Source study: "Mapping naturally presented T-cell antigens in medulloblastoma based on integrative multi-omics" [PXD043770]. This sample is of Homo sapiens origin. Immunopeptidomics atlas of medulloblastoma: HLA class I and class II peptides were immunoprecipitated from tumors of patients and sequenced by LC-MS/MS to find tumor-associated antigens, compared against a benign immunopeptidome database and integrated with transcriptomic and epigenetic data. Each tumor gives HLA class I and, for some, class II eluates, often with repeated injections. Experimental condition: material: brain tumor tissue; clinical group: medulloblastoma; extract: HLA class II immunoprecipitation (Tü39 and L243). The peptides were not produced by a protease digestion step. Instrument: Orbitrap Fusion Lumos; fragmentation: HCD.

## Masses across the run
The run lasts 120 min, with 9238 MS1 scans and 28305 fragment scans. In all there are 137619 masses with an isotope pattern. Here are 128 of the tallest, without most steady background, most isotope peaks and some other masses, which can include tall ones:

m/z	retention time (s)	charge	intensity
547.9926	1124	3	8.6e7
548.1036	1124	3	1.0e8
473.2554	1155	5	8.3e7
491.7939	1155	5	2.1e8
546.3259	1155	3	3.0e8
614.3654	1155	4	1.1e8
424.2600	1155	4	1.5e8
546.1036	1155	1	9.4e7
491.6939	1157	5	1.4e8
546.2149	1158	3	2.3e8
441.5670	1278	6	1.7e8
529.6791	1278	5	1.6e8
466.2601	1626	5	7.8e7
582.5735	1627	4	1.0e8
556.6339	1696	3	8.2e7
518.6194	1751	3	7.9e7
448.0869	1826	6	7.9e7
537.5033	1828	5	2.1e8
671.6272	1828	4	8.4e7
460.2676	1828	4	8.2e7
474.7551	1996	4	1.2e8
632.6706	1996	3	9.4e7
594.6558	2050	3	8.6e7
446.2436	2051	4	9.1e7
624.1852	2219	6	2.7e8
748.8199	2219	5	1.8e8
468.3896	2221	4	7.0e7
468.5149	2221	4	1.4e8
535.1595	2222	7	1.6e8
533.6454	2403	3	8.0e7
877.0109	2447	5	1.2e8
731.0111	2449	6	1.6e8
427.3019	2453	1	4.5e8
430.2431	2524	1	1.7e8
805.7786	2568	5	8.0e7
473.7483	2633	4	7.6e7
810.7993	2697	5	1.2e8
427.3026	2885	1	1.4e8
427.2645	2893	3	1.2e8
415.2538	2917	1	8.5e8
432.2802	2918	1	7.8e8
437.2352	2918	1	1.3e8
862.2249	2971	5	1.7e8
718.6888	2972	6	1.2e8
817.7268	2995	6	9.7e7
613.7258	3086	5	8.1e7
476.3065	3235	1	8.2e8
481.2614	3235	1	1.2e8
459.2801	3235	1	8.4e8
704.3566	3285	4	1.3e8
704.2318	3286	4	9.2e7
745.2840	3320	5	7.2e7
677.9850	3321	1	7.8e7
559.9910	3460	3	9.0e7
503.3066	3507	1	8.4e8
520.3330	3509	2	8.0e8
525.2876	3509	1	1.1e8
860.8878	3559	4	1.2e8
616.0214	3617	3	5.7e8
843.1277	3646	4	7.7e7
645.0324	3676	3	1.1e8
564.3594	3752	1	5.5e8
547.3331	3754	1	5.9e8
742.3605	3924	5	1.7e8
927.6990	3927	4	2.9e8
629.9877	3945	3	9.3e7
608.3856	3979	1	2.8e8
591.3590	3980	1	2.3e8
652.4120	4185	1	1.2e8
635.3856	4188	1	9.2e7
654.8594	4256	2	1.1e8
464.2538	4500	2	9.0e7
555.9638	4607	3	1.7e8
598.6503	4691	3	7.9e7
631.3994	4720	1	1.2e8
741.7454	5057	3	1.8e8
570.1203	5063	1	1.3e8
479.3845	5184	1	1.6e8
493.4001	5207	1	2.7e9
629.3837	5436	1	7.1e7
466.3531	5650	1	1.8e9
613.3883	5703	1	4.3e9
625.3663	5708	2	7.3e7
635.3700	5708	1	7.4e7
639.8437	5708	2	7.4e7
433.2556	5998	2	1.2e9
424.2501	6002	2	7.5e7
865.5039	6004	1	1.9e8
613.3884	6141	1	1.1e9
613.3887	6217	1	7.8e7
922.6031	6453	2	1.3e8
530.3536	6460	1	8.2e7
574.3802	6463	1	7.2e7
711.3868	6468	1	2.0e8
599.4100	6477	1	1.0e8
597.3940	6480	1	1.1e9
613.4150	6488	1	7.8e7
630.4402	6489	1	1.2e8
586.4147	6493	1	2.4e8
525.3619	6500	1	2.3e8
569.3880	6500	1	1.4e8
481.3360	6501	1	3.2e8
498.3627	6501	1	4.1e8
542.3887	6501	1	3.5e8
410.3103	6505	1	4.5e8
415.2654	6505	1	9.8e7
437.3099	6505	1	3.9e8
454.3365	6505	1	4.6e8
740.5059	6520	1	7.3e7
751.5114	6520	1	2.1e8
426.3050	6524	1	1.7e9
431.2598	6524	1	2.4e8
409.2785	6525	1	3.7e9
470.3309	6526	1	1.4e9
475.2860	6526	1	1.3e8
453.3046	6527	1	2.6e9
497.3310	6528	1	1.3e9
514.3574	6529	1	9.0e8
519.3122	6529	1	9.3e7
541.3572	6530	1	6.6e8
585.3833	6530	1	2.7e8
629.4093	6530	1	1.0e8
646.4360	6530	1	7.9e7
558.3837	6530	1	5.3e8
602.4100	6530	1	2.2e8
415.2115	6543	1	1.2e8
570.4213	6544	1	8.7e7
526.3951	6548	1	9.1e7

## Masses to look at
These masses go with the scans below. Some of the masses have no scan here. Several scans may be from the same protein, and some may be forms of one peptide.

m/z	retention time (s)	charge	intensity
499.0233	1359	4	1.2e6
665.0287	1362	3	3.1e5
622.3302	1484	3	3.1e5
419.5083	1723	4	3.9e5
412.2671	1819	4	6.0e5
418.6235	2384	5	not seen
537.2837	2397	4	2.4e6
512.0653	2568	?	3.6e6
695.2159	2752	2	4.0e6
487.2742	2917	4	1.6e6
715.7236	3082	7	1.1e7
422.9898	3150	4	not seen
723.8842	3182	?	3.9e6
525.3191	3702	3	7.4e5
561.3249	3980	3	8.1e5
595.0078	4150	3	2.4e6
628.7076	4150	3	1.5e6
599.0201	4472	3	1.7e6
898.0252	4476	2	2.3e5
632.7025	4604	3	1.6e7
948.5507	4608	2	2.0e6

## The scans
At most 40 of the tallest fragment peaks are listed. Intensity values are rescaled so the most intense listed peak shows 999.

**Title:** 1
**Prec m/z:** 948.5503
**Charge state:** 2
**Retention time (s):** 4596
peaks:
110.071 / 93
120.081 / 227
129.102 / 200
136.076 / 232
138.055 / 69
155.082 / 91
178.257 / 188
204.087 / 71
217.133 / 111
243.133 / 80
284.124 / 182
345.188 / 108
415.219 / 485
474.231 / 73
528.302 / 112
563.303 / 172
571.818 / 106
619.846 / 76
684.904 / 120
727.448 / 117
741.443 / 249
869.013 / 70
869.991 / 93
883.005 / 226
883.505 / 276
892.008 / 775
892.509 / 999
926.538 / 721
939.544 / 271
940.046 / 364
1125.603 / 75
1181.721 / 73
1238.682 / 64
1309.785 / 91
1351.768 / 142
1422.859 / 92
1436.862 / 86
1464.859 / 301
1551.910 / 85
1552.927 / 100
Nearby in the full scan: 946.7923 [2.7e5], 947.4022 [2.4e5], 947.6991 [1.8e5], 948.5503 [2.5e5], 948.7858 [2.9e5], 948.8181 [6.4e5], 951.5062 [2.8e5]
Rank 1: TSREIQTAVRLLLPGEL, almost certain, 99%
Source protein: Histone H2B type 1-C/E/F/G/I (H2BC4, P62807) (or a close relative)
Peak assignments:
- y4, 415.219
- p-NH3++, 940.046
- b13-NH3, 1464.859
- b16++ M+1, 883.505
- p-H2O++, 939.544
- b13++, 741.443
- b16++, 883.005
- internal PGE, 284.124
- b10-NH3++, 563.303
- b12-NH3, 1351.768
- b12++, 684.904
- y5, 528.302
- b3, 345.188
- b10++, 571.818
- y14 M+1, 1552.927
- y13, 1422.859
- y12, 1309.785
- internal PG, 155.082
- y14, 1551.910
- y2-H2O, 243.133
- b11-NH3++, 619.846
- b10-NH3, 1125.603
- y11, 1181.721
- b4, 474.231
- b11-NH3, 1238.682

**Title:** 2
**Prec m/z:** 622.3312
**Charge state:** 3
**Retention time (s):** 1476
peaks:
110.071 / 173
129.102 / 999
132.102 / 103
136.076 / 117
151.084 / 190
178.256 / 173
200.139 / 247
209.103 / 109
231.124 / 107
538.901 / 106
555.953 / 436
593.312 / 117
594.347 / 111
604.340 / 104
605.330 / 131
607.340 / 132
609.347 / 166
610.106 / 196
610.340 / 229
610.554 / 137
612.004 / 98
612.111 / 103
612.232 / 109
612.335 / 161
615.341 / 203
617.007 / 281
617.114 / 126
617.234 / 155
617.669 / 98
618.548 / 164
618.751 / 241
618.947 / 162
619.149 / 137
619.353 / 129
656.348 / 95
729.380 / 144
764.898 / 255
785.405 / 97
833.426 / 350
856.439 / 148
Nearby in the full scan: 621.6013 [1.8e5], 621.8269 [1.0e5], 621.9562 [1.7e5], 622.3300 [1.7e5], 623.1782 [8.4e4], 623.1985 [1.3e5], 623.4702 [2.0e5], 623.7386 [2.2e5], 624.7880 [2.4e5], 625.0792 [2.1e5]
Rank 1: AKHAVSEGTKAVTKYTSS, highly likely, 90%
Source protein: Histone H2B type 1-C/E/F/G/I (H2BC4, P62807) (or a close relative)
Peak assignments:
- y16+++, 555.953
- y16++, 833.426
- y15++, 764.898
- b2, 200.139
- Imm-H, 110.071
- y8, 856.439
- y14++, 729.380
- Imm-Y, 136.076
- y7, 785.405

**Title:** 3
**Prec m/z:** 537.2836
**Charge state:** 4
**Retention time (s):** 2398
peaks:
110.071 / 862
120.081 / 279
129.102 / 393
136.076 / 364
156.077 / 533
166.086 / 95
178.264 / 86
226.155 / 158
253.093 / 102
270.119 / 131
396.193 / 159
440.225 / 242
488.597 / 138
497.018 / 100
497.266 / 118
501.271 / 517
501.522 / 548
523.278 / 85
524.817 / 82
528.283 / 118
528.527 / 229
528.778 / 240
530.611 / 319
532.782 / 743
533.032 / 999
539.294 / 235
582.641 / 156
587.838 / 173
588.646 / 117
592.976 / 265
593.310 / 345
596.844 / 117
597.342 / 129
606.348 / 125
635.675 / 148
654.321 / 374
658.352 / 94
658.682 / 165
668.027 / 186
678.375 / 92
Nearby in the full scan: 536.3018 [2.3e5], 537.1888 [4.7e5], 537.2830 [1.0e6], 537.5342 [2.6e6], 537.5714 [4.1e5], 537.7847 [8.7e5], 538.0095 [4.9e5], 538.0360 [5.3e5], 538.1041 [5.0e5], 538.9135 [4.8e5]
Rank 1: GSPKGNRPAILTYHDVGLNH, almost certain, 99%
Source protein: Protein NDRG4 (NDRG4, Q9ULP0)
Peak assignments:
- p-NH3++++, 533.032
- Imm-H, 110.071
- p-H2O++++, 532.782
- y18++++ M+1, 501.522
- y1, 156.077
- y18++++, 501.271
- y6, 654.321
- Imm-Y, 136.076
- y16+++ M+1, 593.310
- y16+++, 592.976
- y4, 440.225
- y5, 539.294
- y18+++, 668.027
- b12-H2O++, 587.838
- y7++, 396.193
- internal PK, 226.155
- y17+++, 635.675
- y2, 270.119
- b12++ M+1, 597.342
- b17+++, 588.646
- b12++, 596.844
- y2-NH3, 253.093
- b13++, 678.375

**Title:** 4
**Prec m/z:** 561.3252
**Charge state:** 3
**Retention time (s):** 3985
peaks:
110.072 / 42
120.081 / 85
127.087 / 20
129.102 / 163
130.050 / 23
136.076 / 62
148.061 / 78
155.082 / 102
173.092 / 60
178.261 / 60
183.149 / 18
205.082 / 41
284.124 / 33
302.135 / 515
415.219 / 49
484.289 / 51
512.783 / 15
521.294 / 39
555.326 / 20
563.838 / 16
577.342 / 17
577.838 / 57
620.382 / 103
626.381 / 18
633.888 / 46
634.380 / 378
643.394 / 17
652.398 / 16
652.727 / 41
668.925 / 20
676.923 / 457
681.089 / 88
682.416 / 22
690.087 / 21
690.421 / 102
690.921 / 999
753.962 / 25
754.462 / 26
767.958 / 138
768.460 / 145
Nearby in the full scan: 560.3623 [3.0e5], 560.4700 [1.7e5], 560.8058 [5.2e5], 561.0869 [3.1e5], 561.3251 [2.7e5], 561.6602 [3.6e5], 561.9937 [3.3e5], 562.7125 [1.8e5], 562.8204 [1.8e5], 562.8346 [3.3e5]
Rank 1: SREIQTAVRLLLPGE, highly likely, 90%
Source protein: Histone H2B type 1-C/E/F/G/I (H2BC4, P62807) (or a close relative)
Peak assignments:
- b12++, 690.921
- y3, 302.135
- b11++, 634.380
- b14++ M+1, 768.460
- b14++, 767.958
- internal PG, 155.082
- y1, 148.061
- internal TA, 173.092
- b10++, 577.838
- y4, 415.219
- y2, 205.082
- b9++, 521.294
- y3-H2O, 284.124
- y1-H2O, 130.050
- p-H2O+++, 555.326
- internal PG-CO, 127.087
- b9-NH3++, 512.783

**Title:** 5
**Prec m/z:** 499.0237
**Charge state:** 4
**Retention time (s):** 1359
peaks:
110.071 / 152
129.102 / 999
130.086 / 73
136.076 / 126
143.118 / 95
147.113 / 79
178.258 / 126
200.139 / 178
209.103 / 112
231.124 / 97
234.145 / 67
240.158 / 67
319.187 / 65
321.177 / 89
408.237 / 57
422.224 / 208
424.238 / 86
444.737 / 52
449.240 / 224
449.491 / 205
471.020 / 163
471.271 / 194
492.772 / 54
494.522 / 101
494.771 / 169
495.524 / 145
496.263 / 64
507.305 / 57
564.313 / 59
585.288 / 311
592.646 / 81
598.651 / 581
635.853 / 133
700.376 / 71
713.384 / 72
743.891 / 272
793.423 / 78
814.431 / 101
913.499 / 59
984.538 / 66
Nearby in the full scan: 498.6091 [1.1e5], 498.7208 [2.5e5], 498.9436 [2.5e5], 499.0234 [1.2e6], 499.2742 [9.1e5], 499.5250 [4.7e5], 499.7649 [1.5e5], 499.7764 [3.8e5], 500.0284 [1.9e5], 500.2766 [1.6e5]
Compared with scan 2, the neutral mass is about 128.09 Da heavier. The peaks in common include scan 2's b2. Moved by the same mass, divided by the ion's charge: scan 2's y7 to 913.499 (y8 here), y8 to 984.538 (y9 here), y14++ to 793.423 (y15++ here), y16+++ to 598.651 (y17+++ here).
Rank 1: AKHAVSEGTKAVTKYTSSK, almost certain, 99%
Source protein: Histone H2B type 1-C/E/F/G/I (H2BC4, P62807) (or a close relative)
Peak assignments:
- y1-H2O, 129.102
- y17+++, 598.651
- y5, 585.288
- y14++, 743.891
- y17++++, 449.240
- y4, 422.224
- y17++++ M+1, 449.491
- b2, 200.139
- p-NH3++++, 494.771
- Imm-H, 110.071
- y12++, 635.853
- Imm-Y, 136.076
- internal HA, 209.103
- p-H2O++++, 494.522
- y7, 814.431
- y3, 321.177
- y12+++, 424.238
- y1, 147.113
- y15++, 793.423
- y1-NH3, 130.086
- y6, 713.384
- y13++, 700.376
- y2, 234.145
- y9, 984.538
- b3-H2O, 319.187
- y14+++, 496.263
- y8, 913.499
- b5, 507.305
- b4, 408.237
- y9++, 492.772

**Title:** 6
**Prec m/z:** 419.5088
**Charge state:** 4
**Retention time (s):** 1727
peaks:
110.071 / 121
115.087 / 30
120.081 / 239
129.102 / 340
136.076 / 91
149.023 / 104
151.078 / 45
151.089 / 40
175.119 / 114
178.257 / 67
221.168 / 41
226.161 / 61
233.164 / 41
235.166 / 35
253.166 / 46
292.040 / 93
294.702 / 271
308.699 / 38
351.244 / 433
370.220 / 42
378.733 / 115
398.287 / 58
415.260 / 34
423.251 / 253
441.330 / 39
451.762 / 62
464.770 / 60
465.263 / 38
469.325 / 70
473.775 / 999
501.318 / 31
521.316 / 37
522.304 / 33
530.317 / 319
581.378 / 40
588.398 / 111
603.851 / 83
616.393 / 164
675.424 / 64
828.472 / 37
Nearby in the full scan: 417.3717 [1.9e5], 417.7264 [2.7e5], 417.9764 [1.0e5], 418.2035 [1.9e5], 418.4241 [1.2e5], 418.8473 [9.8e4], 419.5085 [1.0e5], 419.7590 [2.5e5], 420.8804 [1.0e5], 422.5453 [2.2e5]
Rank 1: IRKAFITSTRQVVR, almost certain, 99%
Source protein: Syntaxin-6 (STX6, O43752)
Peak assignments:
- y8++, 473.775
- y9++, 530.317
- y7++, 423.251
- Imm-F, 120.081
- b5, 616.393
- y1, 175.119
- a5, 588.398
- y10++, 603.851
- b4, 469.325
- b4-H2O++, 226.161
- y8-H2O++, 464.770
- b3, 398.287
- b2-NH3, 253.166
- a4, 441.330
- b5++, 308.699
- y8-NH3++, 465.263
- y7-NH3, 828.472
- y13+++, 521.316
- b4++, 235.166
- y4, 501.318

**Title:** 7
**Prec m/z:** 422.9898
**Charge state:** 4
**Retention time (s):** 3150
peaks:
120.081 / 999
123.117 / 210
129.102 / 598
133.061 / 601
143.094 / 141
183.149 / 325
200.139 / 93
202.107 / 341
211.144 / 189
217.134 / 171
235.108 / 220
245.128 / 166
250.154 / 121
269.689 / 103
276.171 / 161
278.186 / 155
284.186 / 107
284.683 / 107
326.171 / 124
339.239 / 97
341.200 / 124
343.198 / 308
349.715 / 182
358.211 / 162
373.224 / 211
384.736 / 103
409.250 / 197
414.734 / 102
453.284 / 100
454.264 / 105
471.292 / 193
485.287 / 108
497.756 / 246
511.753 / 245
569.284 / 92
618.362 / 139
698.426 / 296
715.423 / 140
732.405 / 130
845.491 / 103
Rank 1: KKVNIDFEPFKPIN, almost certain, 99%
Source protein: Eukaryotic peptide chain release factor subunit 1 (ETF1, P62495)
Peak assignments:
- Imm-F, 120.081
- y1, 133.061
- b2++, 129.102
- internal PI-CO, 183.149
- y3, 343.198
- b6, 698.426
- internal PFK, 373.224
- y4, 471.292
- internal PI, 211.144
- b6++, 349.715
- internal PF-CO, 217.134
- internal PF, 245.128
- y6++, 358.211
- internal FK, 276.171
- y6, 715.423
- y5, 618.362
- b6-NH3++, 341.200
- y3-NH3, 326.171
- y4-NH3, 454.264
- b7, 845.491
- b7-NH3++, 414.734
- b4-NH3, 453.284
- b3-NH3, 339.239

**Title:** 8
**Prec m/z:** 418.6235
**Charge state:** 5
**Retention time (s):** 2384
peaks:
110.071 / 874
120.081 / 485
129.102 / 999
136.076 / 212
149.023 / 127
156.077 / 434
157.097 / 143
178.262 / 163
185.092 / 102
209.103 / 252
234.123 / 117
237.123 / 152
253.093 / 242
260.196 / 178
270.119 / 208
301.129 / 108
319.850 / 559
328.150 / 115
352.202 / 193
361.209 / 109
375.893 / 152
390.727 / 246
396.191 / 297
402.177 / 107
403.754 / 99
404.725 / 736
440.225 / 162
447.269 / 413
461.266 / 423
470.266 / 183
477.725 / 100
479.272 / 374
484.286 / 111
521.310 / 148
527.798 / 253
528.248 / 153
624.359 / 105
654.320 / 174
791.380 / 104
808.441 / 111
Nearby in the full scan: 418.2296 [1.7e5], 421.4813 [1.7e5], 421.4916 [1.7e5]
Against scan 3, the neutral mass is about 57.02 Da lighter. Shared peaks include that scan's y1, y2, y4, y6 and y7++.
Rank 1: SPKGNRPAILTYHDVGLNH, almost certain, 99%
Source protein: Protein NDRG4 (NDRG4, Q9ULP0)
Peak assignments:
- Imm-H, 110.071
- b8++, 404.725
- y1, 156.077
- b9++, 461.266
- y7++, 396.191
- y2-NH3, 253.093
- Imm-Y, 136.076
- y2, 270.119
- b4-H2O, 352.202
- y6, 654.320
- y4, 440.225
- y9++, 528.248
- b3++, 157.097
- b8, 808.441
- internal YH, 301.129
- internal TYH, 402.177
- y7, 791.380
- b2, 185.092
- y8++, 477.725

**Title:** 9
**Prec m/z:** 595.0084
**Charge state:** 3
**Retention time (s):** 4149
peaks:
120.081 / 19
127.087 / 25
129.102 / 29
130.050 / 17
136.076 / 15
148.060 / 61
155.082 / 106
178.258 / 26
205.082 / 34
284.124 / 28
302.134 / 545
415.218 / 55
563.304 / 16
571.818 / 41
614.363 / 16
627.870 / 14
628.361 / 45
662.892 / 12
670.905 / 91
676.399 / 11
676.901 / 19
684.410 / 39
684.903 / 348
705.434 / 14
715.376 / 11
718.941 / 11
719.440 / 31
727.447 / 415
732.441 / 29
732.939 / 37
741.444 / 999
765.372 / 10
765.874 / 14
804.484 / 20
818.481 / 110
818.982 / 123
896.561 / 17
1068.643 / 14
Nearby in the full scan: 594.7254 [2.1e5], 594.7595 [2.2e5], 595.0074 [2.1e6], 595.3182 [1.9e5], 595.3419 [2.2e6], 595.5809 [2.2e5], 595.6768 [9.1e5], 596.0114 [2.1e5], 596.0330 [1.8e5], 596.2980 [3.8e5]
Compared with scan 4, this peptide measures about 101.05 Da heavier. Recurring here: scan 4's y1, y2, y3 and y4. Moved by the same mass, divided by the ion's charge: scan 4's b9++ to 571.818 (b10++ here), b10++ to 628.361 (b11++ here), b11++ to 684.903 (b12++ here), b12++ to 741.444 (b13++ here), b14++ to 818.481 (b15++ here).
Rank 1: TSREIQTAVRLLLPGE, almost certain, 99%
Source protein: Histone H2B type 1-C/E/F/G/I (H2BC4, P62807) (or a close relative)
Peak assignments:
- b13++, 741.444
- y3, 302.134
- b12++, 684.903
- b15++ M+1, 818.982
- b15++, 818.481
- internal PG, 155.082
- y1, 148.060
- y4, 415.218
- b11++, 628.361
- b10++, 571.818
- b13-H2O++ M+1, 732.939
- y2, 205.082
- b13-H2O++, 732.441
- y3-H2O, 284.124
- internal PG-CO, 127.087
- y1-H2O, 130.050
- y8, 896.561
- b10-NH3++, 563.304
- y10, 1068.643
- b6, 715.376

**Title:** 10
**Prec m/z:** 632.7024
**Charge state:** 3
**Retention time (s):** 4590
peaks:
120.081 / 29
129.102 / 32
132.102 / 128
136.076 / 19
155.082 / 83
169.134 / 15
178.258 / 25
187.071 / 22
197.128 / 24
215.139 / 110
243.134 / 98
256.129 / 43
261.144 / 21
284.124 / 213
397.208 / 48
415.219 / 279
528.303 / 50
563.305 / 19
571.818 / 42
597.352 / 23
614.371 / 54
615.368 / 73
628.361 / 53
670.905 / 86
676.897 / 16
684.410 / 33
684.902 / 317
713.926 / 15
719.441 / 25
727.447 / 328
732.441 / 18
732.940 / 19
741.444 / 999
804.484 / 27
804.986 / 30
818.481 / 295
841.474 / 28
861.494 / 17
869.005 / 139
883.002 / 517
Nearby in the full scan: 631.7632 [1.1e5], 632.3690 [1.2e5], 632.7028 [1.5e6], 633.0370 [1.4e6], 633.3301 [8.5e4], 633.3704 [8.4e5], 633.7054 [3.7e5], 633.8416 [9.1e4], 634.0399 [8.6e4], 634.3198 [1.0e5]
The same neutral mass as scan 1, at another charge and at about the same time. The peaks in common include scan 1's b10++, b12++, b13++, b16++, y4 and y5.
Rank 1: TSREIQTAVRLLLPGEL, highly likely, 90%
Source protein: Histone H2B type 1-C/E/F/G/I (H2BC4, P62807) (or a close relative)
Peak assignments:
- b13++, 741.444
- b16++, 883.002
- b12++, 684.902
- b15++, 818.481
- y4, 415.219
- internal PGE, 284.124
- y1, 132.102
- y2-H2O, 243.134
- internal PG, 155.082
- b11++, 628.361
- y5, 528.303
- y4-H2O, 397.208
- b10++, 571.818
- internal GE, 187.071
- y2, 261.144
- b10-NH3++, 563.305
- b13-H2O++ M+1, 732.940
- b13-H2O++, 732.441

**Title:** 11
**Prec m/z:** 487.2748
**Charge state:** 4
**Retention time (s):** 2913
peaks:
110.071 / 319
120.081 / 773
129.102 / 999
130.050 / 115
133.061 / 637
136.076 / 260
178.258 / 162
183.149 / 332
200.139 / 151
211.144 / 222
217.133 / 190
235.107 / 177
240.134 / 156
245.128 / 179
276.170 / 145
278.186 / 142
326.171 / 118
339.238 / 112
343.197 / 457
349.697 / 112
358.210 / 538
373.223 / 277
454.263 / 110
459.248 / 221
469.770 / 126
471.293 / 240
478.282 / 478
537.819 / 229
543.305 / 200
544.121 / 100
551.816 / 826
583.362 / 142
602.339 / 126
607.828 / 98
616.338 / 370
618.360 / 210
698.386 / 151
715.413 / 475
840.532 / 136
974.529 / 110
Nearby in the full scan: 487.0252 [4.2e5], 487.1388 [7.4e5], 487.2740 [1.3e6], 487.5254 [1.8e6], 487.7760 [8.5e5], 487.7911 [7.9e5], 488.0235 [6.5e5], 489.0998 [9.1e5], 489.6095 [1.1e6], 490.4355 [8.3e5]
Compared with scan 7, the neutral mass is about 257.14 Da heavier. The peaks in common include that scan's y1, y3, y4, y5, y6 and y6++. Moved by the same mass, divided by the ion's charge: scan 7's b6++ to 478.282 (b8++ here).
Rank 1: KEKKVNIDFEPFKPIN, almost certain, 99%
Source protein: Eukaryotic peptide chain release factor subunit 1 (ETF1, P62495)
Peak assignments:
- b9++, 551.816
- Imm-F, 120.081
- y1, 133.061
- y6++, 358.210
- b8++, 478.282
- y6, 715.413
- y3, 343.197
- b10++, 616.338
- internal PI-CO, 183.149
- internal PFK, 373.223
- y4, 471.293
- internal PI, 211.144
- y5, 618.360
- b9-NH3++, 543.305
- internal PF-CO, 217.133
- internal PF, 245.128
- b2-H2O, 240.134
- y6-NH3, 698.386
- internal FK, 276.170
- internal PFKPI, 583.362
- b7, 840.532
- b8-NH3++, 469.770
- y3-NH3, 326.171
- y6-NH3++, 349.697
- internal KPI, 339.238
- y4-NH3, 454.263
- b10-NH3++, 607.828

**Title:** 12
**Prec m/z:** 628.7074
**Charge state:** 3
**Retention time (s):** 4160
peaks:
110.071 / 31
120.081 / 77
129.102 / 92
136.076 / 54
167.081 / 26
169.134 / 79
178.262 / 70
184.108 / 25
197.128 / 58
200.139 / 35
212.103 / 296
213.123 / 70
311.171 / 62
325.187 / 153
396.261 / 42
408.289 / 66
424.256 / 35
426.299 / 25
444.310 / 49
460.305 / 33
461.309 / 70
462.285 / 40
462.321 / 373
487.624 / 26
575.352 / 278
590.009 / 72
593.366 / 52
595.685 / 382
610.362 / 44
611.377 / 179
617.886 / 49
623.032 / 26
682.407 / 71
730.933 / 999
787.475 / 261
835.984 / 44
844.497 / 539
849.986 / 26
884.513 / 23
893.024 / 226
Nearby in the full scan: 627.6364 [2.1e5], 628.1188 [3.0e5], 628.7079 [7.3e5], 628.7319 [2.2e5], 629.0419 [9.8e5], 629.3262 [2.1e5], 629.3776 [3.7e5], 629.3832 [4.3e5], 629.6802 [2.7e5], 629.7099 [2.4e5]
Rank 1: VPNLPEISSIRRVPLPP, highly likely, 90%
Source protein: Nuclear pore complex protein Nup155 (NUP155, O75694)
Peak assignments:
- y13++, 730.933
- y15++, 844.497
- y16+++, 595.685
- internal PN, 212.103
- y14++, 787.475
- y16++, 893.024
- internal PNL, 325.187
- a2, 169.134
- y12++, 682.407
- y2, 213.123
- b3, 311.171
- b2, 197.128
- y11++, 617.886
- y15-NH3++, 835.984
- a4, 396.261
- b4, 424.256
- p-NH3+++, 623.032
- internal PN-CO, 184.108
- y16-NH3++, 884.513

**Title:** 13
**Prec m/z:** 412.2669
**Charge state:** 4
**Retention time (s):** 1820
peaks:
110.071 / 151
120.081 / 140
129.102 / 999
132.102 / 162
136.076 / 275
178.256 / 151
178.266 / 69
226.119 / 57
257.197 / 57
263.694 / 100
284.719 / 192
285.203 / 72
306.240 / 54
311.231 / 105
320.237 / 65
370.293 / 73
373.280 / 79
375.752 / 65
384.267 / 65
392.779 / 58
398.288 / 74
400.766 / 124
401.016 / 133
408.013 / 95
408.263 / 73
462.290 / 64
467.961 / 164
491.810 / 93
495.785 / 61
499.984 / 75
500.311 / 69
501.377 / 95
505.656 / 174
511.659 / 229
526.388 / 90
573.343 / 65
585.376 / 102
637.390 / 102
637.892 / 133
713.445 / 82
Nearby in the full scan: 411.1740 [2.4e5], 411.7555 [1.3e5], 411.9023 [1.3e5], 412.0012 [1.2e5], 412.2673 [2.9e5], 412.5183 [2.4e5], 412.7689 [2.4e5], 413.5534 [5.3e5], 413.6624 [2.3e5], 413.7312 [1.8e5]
Rank 1: RKLKIQQSYKKLL, almost certain, 99%
Source protein: Thyroid transcription factor 1-associated protein 26 (CCDC59, Q9P031)
Peak assignments:
- Imm-Y, 136.076
- b12+++, 505.656
- b11+++, 467.961
- y1, 132.102
- b10++ M+1, 637.892
- b5-H2O++, 311.231
- b10++, 637.390
- b4++, 263.694
- p-NH3++++, 408.013
- y4, 501.377
- b8++, 491.810
- b4, 526.388
- y3, 373.280
- b3, 398.288
- p-NH3++++ M+1, 408.263
- a3, 370.293
- b2, 285.203
- b9++, 573.343
- b5++, 320.237
- b6++, 384.267
- b6-NH3++, 375.752
- y8-NH3++, 495.785
- internal KK, 257.197

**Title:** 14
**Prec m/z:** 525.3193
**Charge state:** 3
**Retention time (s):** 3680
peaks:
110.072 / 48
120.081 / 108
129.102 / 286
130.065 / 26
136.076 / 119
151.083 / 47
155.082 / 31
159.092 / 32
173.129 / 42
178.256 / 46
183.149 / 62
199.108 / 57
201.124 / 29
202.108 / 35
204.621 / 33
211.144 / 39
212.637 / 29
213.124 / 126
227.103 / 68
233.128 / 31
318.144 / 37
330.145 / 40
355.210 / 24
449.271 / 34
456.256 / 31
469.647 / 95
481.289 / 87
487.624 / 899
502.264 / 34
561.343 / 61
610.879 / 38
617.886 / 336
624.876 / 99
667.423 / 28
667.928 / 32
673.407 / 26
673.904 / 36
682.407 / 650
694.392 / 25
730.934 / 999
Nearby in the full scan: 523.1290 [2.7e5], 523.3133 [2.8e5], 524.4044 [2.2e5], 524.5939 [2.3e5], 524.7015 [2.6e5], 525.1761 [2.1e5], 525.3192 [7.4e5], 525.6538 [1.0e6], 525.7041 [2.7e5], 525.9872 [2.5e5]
Relative to scan 12, this peptide measures about 310.16 Da lighter. The peaks in common include scan 12's y2, y11++, y12++ and y13++.
Rank 1: LPEISSIRRVPLPP, highly likely, 90%
Source protein: Nuclear pore complex protein Nup155 (NUP155, O75694)
Peak assignments:
- y13++, 730.934
- y13+++, 487.624
- y12++, 682.407
- y11++, 617.886
- y2, 213.124
- b11++, 624.876
- internal PE, 227.103
- a2, 183.149
- y10++, 561.343
- internal PE-CO, 199.108
- internal IS-CO, 173.129
- b2, 211.144
- y12-H2O++ M+1, 673.904
- internal IS, 201.124
- y12-H2O++, 673.407

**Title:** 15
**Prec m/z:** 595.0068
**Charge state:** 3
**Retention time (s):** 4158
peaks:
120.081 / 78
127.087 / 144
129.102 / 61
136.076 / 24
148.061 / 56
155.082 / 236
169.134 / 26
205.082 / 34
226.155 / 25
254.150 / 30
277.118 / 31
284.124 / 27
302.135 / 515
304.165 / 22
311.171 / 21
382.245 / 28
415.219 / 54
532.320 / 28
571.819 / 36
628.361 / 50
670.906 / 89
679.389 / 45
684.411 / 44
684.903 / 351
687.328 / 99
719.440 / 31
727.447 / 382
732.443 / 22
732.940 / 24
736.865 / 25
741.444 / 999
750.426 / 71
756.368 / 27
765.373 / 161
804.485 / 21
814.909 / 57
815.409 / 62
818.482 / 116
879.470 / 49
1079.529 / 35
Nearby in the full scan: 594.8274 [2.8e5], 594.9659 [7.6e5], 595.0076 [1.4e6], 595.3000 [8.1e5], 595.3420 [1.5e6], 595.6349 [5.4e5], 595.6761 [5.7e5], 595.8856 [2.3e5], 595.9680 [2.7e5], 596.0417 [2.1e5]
Same precursor as scan 9 and at about the same time. The peaks in common include that scan's b11++, b12++, b13++, b15++, y1, y2, y3 and y4.
Rank 1: TSREIQTAVRLLLPGE, highly likely, 90%
Source protein: Histone H2B type 1-C/E/F/G/I (H2BC4, P62807) (or a close relative)
Peak assignments:
- b13++, 741.444
- y3, 302.135
- b12++, 684.903
- internal PG, 155.082
- internal PG-CO, 127.087
- b15++, 818.482
- y1, 148.061
- y4, 415.219
- b11++, 628.361
- b10++, 571.819
- y2, 205.082
- y3-H2O, 284.124
- b13-H2O++ M+1, 732.940
- b13-H2O++, 732.443

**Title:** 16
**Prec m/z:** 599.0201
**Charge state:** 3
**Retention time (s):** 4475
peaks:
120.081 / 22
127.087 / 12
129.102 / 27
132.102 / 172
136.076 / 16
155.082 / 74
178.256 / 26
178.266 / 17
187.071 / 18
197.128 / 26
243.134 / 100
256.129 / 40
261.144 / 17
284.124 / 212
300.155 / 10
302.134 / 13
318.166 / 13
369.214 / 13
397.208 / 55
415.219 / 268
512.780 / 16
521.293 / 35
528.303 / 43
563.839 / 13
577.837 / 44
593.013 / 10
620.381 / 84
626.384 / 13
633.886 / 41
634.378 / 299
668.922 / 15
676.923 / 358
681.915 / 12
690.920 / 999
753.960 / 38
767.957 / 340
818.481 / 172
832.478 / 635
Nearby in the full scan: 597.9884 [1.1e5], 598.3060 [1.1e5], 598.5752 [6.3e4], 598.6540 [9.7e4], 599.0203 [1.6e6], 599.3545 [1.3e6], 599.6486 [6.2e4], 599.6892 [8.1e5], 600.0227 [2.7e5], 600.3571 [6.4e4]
Against scan 10, this peptide measures about 101.05 Da lighter. The peaks in common include that scan's y1, y2, y4 and y5. Moved by the same mass, divided by the ion's charge: scan 10's b10++ to 521.293 (b9++ here), b11++ to 577.837 (b10++ here), b12++ to 634.378 (b11++ here), b13++ to 690.920 (b12++ here), b15++ to 767.957 (b14++ here).
Rank 1: SREIQTAVRLLLPGEL, highly likely, 90%
Source protein: Histone H2B type 1-C/E/F/G/I (H2BC4, P62807) (or a close relative)
Peak assignments:
- b12++, 690.920
- b15++, 832.478
- b14++, 767.957
- b11++, 634.378
- y4, 415.219
- internal PGE, 284.124
- y1, 132.102
- y2-H2O, 243.134
- internal PG, 155.082
- y4-H2O, 397.208
- b10++, 577.837
- y5, 528.303
- b9++, 521.293
- internal GE, 187.071
- y2, 261.144
- b9-NH3++, 512.780
- y3, 318.166
- internal PG-CO, 127.087
- b12-H2O++, 681.915
- p-H2O+++, 593.013
- y3-H2O, 300.155

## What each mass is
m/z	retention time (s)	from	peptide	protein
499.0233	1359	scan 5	AKHAVSEGTKAVTKYTSSK	H2BC4 (or a close relative)
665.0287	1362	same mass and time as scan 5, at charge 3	AKHAVSEGTKAVTKYTSSK	H2BC4 (or a close relative)
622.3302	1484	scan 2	AKHAVSEGTKAVTKYTSS	H2BC4 (or a close relative)
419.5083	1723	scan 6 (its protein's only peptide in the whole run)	IRKAFITSTRQVVR	STX6 (rests on one peptide)
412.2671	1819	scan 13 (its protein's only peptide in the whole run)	RKLKIQQSYKKLL	CCDC59 (rests on one peptide)
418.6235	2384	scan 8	SPKGNRPAILTYHDVGLNH	NDRG4
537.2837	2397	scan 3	GSPKGNRPAILTYHDVGLNH	NDRG4
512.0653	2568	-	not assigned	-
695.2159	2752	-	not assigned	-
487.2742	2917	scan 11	KEKKVNIDFEPFKPIN	ETF1
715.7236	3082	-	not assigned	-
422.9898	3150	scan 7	KKVNIDFEPFKPIN	ETF1
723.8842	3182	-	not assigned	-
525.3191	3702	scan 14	LPEISSIRRVPLPP	NUP155
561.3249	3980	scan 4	SREIQTAVRLLLPGE	H2BC4 (or a close relative)
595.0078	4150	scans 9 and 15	TSREIQTAVRLLLPGE	H2BC4 (or a close relative)
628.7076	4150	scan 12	VPNLPEISSIRRVPLPP	NUP155
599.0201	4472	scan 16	SREIQTAVRLLLPGEL	H2BC4 (or a close relative)
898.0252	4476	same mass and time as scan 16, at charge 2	SREIQTAVRLLLPGEL	H2BC4 (or a close relative)
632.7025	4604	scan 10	TSREIQTAVRLLLPGEL	H2BC4 (or a close relative)
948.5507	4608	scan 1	TSREIQTAVRLLLPGEL	H2BC4 (or a close relative)

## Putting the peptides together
- Scans 1, 2, 4, 5, 9, 10, 15 and 16: 6 peptides of Histone H2B type 1-C/E/F/G/I (H2BC4, P62807). These scans cover residues 91-126 of its 126 residues. Each could also come from a close relative.
- Scans 3 and 8: 2 peptides of Protein NDRG4 (NDRG4, Q9ULP0). These scans cover residues 24-43 of its 352 residues.
- Scans 7 and 11: 2 peptides of Eukaryotic peptide chain release factor subunit 1 (ETF1, P62495). These scans cover residues 106-121 of its 437 residues.
- Scans 12 and 14: 2 peptides of Nuclear pore complex protein Nup155 (NUP155, O75694). These scans cover residues 75-91 of its 1391 residues.